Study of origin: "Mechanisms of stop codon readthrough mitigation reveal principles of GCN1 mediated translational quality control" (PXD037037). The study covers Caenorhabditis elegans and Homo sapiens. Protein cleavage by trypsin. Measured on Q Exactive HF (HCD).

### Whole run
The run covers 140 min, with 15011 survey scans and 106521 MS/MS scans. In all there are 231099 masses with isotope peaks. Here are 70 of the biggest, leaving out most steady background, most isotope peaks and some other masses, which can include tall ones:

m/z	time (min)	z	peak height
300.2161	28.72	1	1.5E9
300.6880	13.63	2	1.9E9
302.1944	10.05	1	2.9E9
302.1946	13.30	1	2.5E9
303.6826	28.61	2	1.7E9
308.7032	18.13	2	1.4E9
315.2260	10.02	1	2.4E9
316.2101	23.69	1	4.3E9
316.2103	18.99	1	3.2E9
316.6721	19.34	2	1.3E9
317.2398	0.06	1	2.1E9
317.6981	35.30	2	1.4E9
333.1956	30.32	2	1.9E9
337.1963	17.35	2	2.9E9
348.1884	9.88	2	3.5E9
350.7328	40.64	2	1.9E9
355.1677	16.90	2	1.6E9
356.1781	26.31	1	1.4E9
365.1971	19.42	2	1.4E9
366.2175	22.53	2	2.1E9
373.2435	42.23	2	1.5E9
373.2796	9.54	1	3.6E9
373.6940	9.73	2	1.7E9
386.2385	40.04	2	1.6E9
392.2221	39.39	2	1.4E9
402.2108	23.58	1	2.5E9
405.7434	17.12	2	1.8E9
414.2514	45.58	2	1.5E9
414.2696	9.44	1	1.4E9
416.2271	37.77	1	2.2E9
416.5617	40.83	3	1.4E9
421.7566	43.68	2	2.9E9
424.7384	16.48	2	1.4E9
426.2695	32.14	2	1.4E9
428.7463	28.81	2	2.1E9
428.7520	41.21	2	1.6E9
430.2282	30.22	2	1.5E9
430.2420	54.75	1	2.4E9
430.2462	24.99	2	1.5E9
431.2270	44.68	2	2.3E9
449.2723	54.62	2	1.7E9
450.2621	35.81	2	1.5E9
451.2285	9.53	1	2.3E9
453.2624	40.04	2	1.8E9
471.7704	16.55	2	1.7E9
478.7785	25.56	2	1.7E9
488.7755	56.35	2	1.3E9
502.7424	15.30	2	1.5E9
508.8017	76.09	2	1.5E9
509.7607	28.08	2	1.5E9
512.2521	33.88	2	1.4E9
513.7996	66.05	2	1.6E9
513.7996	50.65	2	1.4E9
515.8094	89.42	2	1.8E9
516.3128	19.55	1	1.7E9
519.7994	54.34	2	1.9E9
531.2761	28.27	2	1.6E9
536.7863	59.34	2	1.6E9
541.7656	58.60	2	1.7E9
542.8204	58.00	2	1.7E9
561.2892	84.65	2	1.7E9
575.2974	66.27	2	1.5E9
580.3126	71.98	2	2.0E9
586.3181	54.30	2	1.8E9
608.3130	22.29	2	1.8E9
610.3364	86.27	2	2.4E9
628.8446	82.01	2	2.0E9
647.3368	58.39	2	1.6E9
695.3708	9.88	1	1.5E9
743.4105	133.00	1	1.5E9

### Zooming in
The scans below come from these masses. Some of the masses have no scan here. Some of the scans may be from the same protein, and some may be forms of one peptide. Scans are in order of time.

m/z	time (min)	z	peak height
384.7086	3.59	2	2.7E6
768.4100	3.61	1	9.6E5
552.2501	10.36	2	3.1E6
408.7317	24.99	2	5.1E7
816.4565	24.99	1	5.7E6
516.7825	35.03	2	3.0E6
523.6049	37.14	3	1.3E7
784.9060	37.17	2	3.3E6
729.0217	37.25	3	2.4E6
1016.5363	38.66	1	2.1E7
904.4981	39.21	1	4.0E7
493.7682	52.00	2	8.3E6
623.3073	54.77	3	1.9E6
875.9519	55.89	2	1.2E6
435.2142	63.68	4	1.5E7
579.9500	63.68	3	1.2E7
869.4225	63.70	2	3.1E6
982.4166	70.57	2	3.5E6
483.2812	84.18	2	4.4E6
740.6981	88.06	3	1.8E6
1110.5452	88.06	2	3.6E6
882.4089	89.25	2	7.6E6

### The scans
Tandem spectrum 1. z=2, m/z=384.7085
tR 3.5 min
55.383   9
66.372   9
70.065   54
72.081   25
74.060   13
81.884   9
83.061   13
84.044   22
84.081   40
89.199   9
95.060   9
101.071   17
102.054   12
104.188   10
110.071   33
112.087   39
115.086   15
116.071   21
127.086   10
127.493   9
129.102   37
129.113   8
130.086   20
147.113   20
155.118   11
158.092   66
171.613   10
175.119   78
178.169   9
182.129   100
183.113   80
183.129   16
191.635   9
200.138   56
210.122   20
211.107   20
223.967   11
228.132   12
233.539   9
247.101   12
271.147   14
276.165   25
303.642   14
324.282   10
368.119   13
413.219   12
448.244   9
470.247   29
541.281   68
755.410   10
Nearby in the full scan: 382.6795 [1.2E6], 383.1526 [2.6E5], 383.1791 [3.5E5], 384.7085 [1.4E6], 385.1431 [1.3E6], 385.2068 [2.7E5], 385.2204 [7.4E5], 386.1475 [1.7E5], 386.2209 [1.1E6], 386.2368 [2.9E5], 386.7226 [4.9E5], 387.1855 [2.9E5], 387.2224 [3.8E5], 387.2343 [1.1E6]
Top hit: QVAGHTR
Posterior probability: 98%
Close rivals: none
Fragment annotation:
175.119,y1 +R
276.165,y2 +T
413.219,y3 +H
470.247,y4 +G
541.281,y5 +A
271.147,y5^2
228.132,b2 +QV
158.092,y1-NH3
210.122,b2-H2O
211.107,b2-NH3
101.071,a1
200.138,a2
72.081,imm V
74.060,imm T
84.044,imm Q-NH3
110.071,imm H
112.087,imm R-NH3
129.113,imm R

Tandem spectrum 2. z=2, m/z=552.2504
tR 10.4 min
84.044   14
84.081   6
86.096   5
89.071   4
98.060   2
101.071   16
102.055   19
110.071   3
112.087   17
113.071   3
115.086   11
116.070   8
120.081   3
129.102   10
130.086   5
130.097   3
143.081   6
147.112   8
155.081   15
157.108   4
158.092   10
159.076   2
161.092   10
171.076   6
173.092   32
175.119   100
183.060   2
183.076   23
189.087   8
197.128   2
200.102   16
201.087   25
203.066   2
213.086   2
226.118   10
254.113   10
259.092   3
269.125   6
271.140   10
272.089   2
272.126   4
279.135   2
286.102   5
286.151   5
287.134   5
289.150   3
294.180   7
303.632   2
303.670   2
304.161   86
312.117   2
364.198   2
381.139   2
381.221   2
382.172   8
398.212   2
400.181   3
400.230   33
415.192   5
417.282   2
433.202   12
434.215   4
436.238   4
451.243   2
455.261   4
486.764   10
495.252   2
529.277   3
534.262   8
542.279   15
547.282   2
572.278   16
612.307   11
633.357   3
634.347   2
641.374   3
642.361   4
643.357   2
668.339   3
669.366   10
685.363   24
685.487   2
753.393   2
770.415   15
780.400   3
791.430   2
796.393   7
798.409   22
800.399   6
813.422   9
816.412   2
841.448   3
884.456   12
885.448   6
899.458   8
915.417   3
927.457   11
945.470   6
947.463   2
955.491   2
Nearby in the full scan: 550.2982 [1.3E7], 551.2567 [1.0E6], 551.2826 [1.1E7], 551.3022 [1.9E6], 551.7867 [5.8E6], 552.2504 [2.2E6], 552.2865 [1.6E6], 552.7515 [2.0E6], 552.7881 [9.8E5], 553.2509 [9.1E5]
Top hit: TSDSTPDPQR
Posterior probability: 98%
Close rivals: none
Fragment annotation:
175.119,y1 +R
400.230,y3 +PQ
612.307,y5 +PD
915.417,y8 +DST
189.087,b2 +TS
157.108,y1-H2O
158.092,y1-NH3
286.151,y2-NH3
171.076,b2-H2O
286.102,b3-H2O
161.092,a2
84.044,imm Q-NH3
101.071,imm Q
112.087,imm R-NH3

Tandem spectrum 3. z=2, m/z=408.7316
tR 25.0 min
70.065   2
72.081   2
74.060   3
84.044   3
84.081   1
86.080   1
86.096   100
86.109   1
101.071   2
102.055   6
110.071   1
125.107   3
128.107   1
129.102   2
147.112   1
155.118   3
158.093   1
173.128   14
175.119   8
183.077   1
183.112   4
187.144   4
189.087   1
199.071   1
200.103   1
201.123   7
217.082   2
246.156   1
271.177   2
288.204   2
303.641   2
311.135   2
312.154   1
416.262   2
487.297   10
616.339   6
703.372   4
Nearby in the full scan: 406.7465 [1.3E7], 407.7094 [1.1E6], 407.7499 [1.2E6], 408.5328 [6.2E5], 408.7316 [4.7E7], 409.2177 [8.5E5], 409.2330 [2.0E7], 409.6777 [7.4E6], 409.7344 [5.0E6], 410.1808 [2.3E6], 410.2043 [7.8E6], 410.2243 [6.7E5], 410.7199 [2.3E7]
Top hit: LSEAQLR
Posterior probability: 99%
Close rivals: none
Fragment annotation:
175.119,y1 +R
288.204,y2 +L
416.262,y3 +Q
487.297,y4 +A
616.339,y5 +E
703.372,y6 +S
201.123,b2 +LS
158.093,y1-NH3
271.177,y2-NH3
183.112,b2-H2O
312.154,b3-H2O
173.128,a2
189.087,SE-CO internal
199.071,SE-H2O internal
200.103,AQ internal
217.082,SE internal
84.044,imm E-H2O
86.096,imm L/I
101.071,imm Q
102.055,imm E

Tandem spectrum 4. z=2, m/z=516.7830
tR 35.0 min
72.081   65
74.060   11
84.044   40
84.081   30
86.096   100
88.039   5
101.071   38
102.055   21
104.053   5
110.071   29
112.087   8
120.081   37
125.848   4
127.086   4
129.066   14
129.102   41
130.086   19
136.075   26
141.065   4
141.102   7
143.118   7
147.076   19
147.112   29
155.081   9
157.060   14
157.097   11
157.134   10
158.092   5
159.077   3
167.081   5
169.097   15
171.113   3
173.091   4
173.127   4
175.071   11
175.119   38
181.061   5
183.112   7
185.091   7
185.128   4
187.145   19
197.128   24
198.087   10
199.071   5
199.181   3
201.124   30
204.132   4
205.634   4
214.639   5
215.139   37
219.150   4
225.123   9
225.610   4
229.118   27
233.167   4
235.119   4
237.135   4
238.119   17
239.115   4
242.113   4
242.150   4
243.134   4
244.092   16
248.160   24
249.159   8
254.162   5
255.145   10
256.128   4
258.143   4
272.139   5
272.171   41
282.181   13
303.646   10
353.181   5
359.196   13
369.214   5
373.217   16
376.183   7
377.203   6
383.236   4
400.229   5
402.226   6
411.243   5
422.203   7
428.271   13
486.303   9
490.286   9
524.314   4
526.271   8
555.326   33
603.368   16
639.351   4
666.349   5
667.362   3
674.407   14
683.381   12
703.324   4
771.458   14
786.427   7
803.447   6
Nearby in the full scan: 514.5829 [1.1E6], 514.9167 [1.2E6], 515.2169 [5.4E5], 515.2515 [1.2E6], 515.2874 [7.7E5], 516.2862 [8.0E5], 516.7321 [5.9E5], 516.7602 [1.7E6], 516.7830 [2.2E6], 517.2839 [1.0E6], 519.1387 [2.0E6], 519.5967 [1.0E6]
Top hit: SSSPALIETK
Posterior probability: 99%
Close rivals: none
Fragment annotation:
147.112,y1 +K
248.160,y2 +T
377.203,y3 +E
490.286,y4 +I
603.368,y5 +L
674.407,y6 +A
771.458,y7 +P
175.071,b2 +SS
129.102,y1-H2O
130.086,y1-NH3
359.196,y3-H2O
157.060,b2-H2O
244.092,b3-H2O
147.076,a2
238.119,SPA-H2O internal
256.128,SPA internal
282.181,PAL internal
369.214,SPAL internal
74.060,imm T
84.044,imm E-H2O
84.081,imm K-NH3
86.096,imm L/I
102.055,imm E

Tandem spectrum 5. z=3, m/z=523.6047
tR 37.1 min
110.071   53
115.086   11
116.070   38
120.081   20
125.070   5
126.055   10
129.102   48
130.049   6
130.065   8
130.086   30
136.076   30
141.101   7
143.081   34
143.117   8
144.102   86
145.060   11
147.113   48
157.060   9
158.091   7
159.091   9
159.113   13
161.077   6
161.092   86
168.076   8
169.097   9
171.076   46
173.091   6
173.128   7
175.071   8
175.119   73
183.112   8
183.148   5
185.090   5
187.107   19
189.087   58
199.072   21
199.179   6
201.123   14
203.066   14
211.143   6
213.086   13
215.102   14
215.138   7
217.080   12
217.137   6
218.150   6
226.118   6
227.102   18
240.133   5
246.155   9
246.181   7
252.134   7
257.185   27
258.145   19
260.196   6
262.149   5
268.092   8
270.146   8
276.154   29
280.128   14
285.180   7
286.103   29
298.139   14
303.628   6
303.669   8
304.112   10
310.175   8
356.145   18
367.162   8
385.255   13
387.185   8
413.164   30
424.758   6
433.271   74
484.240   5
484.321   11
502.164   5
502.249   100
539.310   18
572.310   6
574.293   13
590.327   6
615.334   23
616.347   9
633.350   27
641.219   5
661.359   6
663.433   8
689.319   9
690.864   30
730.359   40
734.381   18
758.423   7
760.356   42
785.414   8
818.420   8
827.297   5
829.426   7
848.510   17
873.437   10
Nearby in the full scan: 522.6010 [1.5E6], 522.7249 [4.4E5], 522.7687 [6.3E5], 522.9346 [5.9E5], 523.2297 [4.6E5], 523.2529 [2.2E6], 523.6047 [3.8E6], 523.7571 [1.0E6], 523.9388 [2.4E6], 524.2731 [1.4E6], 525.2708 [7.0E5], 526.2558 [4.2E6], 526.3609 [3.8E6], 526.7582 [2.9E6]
Top hit: TSDSTPDPQRVPLR
Posterior probability: 99%
Close rivals: none
Fragment annotation:
175.119,y1 +R
385.255,y3 +PL
484.321,y4 +V
433.271,y7^2 +PQR
539.310,y9^2 +PD
633.350,y11^2 +ST
690.864,y12^2 +D
734.381,y13^2 +S
189.087,b2 +TS
304.112,b3 +D
158.091,y1-NH3
848.510,y7-NH3
424.758,y7-NH3^2
171.076,b2-H2O
286.103,b3-H2O
161.092,a2

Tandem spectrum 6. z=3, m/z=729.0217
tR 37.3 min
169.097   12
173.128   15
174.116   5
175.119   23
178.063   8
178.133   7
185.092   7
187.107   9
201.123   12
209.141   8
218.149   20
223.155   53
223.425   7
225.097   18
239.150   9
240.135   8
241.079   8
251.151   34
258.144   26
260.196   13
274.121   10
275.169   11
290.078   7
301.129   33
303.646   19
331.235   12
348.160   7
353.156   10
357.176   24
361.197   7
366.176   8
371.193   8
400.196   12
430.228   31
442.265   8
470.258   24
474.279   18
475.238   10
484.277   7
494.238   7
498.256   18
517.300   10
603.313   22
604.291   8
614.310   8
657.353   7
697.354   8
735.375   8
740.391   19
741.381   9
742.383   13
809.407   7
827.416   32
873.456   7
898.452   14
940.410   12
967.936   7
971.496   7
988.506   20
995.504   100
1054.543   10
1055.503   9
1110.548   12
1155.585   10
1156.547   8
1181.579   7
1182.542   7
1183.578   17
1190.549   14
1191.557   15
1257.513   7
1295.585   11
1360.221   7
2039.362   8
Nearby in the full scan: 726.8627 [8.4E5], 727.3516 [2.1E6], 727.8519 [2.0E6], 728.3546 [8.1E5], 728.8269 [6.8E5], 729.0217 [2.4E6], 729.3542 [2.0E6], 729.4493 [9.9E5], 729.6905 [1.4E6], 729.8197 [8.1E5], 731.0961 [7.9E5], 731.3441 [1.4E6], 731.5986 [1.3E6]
Top hit: HISHQTSVNADPASHEIWR
Posterior probability: 99%
Close rivals: none
Fragment annotation:
175.119,y1 +R
361.197,y2 +W
474.279,y3 +I
603.313,y4 +E
740.391,y5 +H
827.416,y6 +S
898.452,y7 +A
995.504,y8 +P
498.256,y8^2
1110.548,y9 +D
1181.579,y10 +A
251.151,b2 +HI
475.238,b4 +SH
1190.549,b11
809.407,y6-H2O
494.238,b9-NH3^2
223.155,a2
353.156,SHQ internal
1191.557,b11 iso1

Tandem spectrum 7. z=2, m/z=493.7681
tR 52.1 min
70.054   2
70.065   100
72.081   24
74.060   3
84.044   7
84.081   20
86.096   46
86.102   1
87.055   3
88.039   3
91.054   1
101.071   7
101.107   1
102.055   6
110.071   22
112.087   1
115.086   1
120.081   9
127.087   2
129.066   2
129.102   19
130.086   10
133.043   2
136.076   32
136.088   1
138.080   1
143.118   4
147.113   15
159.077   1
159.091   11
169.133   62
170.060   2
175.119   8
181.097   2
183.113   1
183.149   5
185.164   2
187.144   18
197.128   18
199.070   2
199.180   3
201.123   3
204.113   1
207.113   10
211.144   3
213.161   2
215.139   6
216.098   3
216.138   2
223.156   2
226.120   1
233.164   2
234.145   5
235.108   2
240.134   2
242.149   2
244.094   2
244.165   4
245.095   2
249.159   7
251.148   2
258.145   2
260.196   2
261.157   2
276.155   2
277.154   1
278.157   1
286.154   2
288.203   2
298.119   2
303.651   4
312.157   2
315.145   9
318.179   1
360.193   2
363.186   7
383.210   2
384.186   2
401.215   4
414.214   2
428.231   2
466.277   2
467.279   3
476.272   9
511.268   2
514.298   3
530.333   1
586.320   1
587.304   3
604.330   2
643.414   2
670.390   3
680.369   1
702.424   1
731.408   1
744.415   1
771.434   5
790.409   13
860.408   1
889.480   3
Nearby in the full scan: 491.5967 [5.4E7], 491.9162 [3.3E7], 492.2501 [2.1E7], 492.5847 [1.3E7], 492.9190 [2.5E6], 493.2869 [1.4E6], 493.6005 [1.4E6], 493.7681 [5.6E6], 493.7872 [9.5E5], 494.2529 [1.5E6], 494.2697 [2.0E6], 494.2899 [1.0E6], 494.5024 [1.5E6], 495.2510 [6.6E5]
Top hit: PVWQLSEK
Posterior probability: 99%
Close rivals: none
Fragment annotation:
147.113,y1 +K
276.155,y2 +E
363.186,y3 +S
476.272,y4 +L
604.330,y5 +Q
790.409,y6 +W
889.480,y7 +V
197.128,b2 +PV
383.210,b3 +W
511.268,b4 +Q
129.102,y1-H2O
130.086,y1-NH3
258.145,y2-H2O
586.320,y5-H2O
587.304,y5-NH3
169.133,a2
183.113,LS-H2O internal
201.123,LS internal
242.149,QL internal
286.154,VW internal
315.145,WQ internal
414.214,VWQ internal
428.231,WQL internal
70.065,imm P
72.081,imm V
84.044,imm E-H2O
84.081,imm K-NH3
86.096,imm L/I
101.071,imm Q
101.107,imm K
102.055,imm E
159.091,imm W

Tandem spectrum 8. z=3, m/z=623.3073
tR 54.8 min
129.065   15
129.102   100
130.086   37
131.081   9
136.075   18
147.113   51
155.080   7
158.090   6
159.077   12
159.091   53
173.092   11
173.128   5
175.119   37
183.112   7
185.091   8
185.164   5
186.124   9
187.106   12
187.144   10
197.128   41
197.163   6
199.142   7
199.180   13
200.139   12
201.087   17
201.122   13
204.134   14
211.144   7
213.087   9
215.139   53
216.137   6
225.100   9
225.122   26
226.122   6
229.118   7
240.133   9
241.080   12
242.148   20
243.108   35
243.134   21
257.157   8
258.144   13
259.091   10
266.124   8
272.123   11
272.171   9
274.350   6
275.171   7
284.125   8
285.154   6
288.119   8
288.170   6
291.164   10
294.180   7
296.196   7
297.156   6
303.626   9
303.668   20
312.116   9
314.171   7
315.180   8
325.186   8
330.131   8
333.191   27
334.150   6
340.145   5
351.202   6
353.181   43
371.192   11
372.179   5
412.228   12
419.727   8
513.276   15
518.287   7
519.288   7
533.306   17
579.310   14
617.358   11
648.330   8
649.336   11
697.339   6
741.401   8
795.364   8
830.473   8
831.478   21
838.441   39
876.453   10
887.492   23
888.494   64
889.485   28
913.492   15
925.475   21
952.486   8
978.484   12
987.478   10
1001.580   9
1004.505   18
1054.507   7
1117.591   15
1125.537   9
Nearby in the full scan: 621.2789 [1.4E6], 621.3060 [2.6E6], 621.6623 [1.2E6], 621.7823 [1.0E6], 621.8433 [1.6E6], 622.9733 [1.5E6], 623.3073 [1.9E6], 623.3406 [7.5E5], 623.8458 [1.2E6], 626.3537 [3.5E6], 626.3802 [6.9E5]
Top hit: ELQLEEAESPDITHQK with an M+1 precursor
Posterior probability: 99%
Close rivals: none
Fragment annotation:
147.113,y1 +K
275.171,y2 +Q
412.228,y3 +H
513.276,y4 +T
838.441,y7 +PDI
419.727,y7^2
925.475,y8 +S
1054.507,y9 +E
1125.537,y10 +A
243.134,b2 +EL
371.192,b3 +Q
129.102,y1-H2O
130.086,y1-NH3
258.144,y2-NH3
225.122,b2-H2O
353.181,b3-H2O
215.139,a2
288.119,AES internal
330.131,EEA internal

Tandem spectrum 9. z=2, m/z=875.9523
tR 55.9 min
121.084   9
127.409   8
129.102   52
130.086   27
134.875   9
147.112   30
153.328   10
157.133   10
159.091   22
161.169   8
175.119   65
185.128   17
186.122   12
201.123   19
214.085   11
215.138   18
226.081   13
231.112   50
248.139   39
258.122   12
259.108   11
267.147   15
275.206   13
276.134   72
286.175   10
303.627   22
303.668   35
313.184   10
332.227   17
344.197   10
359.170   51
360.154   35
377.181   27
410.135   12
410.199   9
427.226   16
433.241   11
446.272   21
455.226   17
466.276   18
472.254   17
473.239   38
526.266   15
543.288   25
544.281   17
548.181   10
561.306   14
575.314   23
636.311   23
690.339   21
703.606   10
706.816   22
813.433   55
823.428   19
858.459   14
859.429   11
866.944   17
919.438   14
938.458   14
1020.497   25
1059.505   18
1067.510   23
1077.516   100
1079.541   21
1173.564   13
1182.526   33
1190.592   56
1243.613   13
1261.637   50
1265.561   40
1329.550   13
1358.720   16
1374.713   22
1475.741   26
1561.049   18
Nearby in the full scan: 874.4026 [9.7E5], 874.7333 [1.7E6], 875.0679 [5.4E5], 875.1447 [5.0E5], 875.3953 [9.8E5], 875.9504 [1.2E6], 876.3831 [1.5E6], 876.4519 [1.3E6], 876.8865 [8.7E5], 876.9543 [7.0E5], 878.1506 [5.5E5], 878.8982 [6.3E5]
Top hit: QFTLALGTTQDENGKK
Posterior probability: 99%
Close rivals: none
Fragment annotation:
147.112,y1 +K
275.206,y2 +K
332.227,y3 +G
446.272,y4 +N
575.314,y5 +E
690.339,y6 +D
919.438,y8 +TQ
1020.497,y9 +T
1077.516,y10 +G
1190.592,y11 +L
1261.637,y12 +A
1374.713,y13 +L
276.134,b2 +QF
377.181,b3 +T
561.306,b5 +LA
129.102,y1-H2O
130.086,y1-NH3
1059.505,y10-H2O
1173.564,y11-NH3
1243.613,y12-H2O
258.122,b2-H2O
259.108,b2-NH3
359.170,b3-H2O
360.154,b3-NH3
472.254,b4-H2O
473.239,b4-NH3
543.288,b5-H2O
544.281,b5-NH3
248.139,a2
866.944,prec-H2O^2
157.133,LA-CO internal
185.128,LA internal
186.122,GK internal
215.138,TL internal
286.175,TLA internal
433.241,FTLA internal
Further peaks fit a co-eluting peptide: GAFFM(+15.99)DEDEEVYKR [z=2] - y1 175.119, y3 466.276, y6 823.428, y7 938.458, y9 1182.526

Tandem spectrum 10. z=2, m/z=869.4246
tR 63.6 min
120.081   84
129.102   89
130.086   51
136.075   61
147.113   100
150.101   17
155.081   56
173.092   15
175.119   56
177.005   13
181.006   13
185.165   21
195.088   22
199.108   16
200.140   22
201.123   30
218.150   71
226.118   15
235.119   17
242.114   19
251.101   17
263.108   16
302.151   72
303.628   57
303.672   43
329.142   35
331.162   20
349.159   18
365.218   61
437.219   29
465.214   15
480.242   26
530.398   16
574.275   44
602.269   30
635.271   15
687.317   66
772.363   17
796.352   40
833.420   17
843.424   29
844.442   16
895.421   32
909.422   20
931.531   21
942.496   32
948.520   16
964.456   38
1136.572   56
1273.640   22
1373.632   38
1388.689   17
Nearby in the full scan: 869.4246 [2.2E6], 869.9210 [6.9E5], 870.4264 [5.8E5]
Top hit: PGFYHGHVSYLDFAK
Posterior probability: 99%
Close rivals: none
Fragment annotation:
147.113,y1 +K
218.150,y2 +A
365.218,y3 +F
480.242,y4 +D
843.424,y7 +SYL
942.496,y8 +V
1136.572,y10 +GH
1273.640,y11 +H
155.081,b2 +PG
302.151,b3 +F
465.214,b4 +Y
602.269,b5 +H
796.352,b7 +GH
895.421,b8 +V
1373.632,b12
687.317,b12^2
129.102,y1-H2O
130.086,y1-NH3
200.140,y2-H2O
201.123,y2-NH3
437.219,a4
574.275,a5
195.088,HG internal
251.101,SY internal
120.081,imm F
136.075,imm Y

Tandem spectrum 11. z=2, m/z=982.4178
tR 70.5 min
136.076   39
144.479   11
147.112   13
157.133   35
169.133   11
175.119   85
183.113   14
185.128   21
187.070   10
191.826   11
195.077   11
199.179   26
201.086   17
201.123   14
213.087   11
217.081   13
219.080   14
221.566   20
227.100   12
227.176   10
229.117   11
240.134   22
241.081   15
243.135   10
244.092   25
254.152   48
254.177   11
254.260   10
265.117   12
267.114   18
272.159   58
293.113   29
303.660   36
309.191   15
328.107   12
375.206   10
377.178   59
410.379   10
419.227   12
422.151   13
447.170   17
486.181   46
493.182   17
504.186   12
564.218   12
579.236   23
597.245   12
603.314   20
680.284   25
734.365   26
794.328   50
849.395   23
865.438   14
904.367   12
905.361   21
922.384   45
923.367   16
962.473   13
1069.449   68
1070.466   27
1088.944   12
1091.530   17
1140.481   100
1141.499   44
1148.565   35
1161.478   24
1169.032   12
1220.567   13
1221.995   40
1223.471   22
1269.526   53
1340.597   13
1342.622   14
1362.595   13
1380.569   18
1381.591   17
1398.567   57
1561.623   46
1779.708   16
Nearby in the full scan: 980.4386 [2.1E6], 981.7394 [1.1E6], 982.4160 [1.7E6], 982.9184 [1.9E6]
Top hit: ALSMYEEAFQNTSDSDR
Posterior probability: 99%
Close rivals: none
Fragment annotation:
175.119,y1 +R
377.178,y3 +SD
579.236,y5 +SD
680.284,y6 +T
794.328,y7 +N
922.384,y8 +Q
1069.449,y9 +F
1140.481,y10 +A
1269.526,y11 +E
1398.567,y12 +E
1561.623,y13 +Y
1779.708,y15 +SM
185.128,b2 +AL
272.159,b3 +S
904.367,y8-H2O
905.361,y8-NH3
1380.569,y12-H2O
254.152,b3-H2O
157.133,a2
183.113,LS-H2O internal
201.086,EA internal
201.123,LS internal
219.080,SM internal
265.117,YE-CO internal
293.113,YE internal
136.076,imm Y

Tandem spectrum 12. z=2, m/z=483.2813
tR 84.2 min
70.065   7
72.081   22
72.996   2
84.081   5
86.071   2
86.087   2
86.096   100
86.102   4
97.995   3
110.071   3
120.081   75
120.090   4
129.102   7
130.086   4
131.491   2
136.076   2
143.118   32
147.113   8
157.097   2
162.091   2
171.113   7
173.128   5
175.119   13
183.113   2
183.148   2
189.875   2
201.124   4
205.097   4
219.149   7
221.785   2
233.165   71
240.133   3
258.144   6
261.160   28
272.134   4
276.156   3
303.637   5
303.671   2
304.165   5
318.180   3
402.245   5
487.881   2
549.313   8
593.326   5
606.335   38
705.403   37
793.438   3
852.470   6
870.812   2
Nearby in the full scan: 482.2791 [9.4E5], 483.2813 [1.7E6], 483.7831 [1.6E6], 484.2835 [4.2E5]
Top hit: LFVGFLNR
Posterior probability: 99%
Close rivals: none
Fragment annotation:
175.119,y1 +R
402.245,y3 +LN
549.313,y4 +F
606.335,y5 +G
303.671,y5^2
705.403,y6 +V
852.470,y7 +F
261.160,b2 +LF
272.134,y2-NH3
233.165,a2
129.102,VG-CO internal
157.097,VG internal
205.097,GF internal
304.165,FVG internal
318.180,GFL internal
72.081,imm V
86.096,imm L/I
120.081,imm F

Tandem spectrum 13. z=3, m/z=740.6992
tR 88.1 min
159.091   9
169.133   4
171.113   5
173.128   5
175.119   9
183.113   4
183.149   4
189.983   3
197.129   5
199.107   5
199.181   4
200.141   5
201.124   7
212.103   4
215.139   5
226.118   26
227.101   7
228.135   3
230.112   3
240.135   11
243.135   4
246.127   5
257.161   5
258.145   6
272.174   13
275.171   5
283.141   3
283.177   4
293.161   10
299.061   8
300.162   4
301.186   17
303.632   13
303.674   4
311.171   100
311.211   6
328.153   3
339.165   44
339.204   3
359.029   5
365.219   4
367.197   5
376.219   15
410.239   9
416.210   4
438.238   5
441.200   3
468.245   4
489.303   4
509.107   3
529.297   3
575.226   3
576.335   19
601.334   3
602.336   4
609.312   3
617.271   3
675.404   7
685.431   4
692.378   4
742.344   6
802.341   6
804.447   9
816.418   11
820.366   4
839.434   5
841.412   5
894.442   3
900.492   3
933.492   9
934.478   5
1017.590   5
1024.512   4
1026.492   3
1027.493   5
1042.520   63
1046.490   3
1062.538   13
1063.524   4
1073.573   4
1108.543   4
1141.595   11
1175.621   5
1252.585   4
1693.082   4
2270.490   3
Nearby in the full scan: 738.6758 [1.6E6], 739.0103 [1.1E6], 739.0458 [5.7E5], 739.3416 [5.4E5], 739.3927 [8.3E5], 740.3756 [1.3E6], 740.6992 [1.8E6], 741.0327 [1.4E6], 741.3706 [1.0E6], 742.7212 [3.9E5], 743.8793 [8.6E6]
Top hit: WLSC(+57.02)TATPQIEEEVSLTQK
Posterior probability: 99%
Close rivals: none
Fragment annotation:
275.171,y2 +QK
376.219,y3 +T
489.303,y4 +L
576.335,y5 +S
675.404,y6 +V
804.447,y7 +E
933.492,y8 +E
1062.538,y9 +E
1175.621,y10 +I
820.366,b7
257.161,y2-H2O
258.145,y2-NH3
272.174,a2
159.091,imm W

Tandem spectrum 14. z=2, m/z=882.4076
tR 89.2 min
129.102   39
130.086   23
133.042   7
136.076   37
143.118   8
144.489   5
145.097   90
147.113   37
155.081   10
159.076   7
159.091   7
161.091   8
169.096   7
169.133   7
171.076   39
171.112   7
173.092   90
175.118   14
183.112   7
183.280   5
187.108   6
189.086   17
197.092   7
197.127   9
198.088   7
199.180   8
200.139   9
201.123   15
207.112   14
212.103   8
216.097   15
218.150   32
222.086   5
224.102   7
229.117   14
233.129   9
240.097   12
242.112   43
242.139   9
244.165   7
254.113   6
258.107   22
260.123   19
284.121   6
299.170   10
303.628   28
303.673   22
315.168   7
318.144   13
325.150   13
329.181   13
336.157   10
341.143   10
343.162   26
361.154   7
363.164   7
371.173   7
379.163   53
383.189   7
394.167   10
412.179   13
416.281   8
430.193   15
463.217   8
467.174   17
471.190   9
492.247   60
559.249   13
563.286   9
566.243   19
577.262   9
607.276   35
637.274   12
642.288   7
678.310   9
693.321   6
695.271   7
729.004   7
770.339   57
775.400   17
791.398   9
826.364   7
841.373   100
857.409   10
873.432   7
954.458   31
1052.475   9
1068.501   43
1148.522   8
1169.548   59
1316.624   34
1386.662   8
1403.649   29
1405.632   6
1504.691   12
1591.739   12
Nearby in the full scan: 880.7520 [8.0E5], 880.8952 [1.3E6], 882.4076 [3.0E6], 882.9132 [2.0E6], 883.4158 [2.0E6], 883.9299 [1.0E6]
Top hit: not identified

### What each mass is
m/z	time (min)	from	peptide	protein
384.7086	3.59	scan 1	QVAGHTR	SMPD4
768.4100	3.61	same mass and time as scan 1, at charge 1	QVAGHTR	SMPD4
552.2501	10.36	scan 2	TSDSTPDPQR	NUP98
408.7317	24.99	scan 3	LSEAQLR	SMPD4 (or a close relative)
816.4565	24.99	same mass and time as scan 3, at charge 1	LSEAQLR	SMPD4 (or a close relative)
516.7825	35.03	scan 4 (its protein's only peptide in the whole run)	SSSPALIETK	ADCY3 (rests on one peptide)
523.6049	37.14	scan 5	TSDSTPDPQRVPLR	NUP98
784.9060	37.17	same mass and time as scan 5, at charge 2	TSDSTPDPQRVPLR	NUP98
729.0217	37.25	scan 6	HISHQTSVNADPASHEIWR	SMPD4
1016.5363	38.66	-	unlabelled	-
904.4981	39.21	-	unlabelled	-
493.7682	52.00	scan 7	PVWQLSEK	NUP98
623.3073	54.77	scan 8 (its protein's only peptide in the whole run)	ELQLEEAESPDITHQK with an M+1 precursor	TRAK1 (rests on one peptide)
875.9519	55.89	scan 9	QFTLALGTTQDENGKK	SMPD4
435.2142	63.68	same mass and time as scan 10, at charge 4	PGFYHGHVSYLDFAK	HS2ST1
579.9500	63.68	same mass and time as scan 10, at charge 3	PGFYHGHVSYLDFAK	HS2ST1
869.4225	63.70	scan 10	PGFYHGHVSYLDFAK	HS2ST1
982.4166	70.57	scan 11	ALSMYEEAFQNTSDSDR	NUP98
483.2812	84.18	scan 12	LFVGFLNR	SMPD4
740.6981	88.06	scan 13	WLSC(+57.02)TATPQIEEEVSLTQK	NUP98
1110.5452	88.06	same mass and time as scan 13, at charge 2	WLSC(+57.02)TATPQIEEEVSLTQK	NUP98
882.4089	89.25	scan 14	unlabelled	-

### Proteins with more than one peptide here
- Scans 1, 3, 6, 9 and 12: 5 peptides of Sphingomyelin phosphodiesterase 4 (SMPD4, Q9NXE4, Homo sapiens). These scans cover residues 279-297, 483-490, 671-693 and 798-804 of its 866 residues. 1 of the peptides could also come from a close relative.
- Scans 2, 5, 7, 11 and 13: 5 peptides of Nuclear pore complex protein Nup98-Nup96 (NUP98, P52948, Homo sapiens). These scans cover residues 1309-1327, 1406-1413, 1445-1461 and 1768-1781 of its 1817 residues.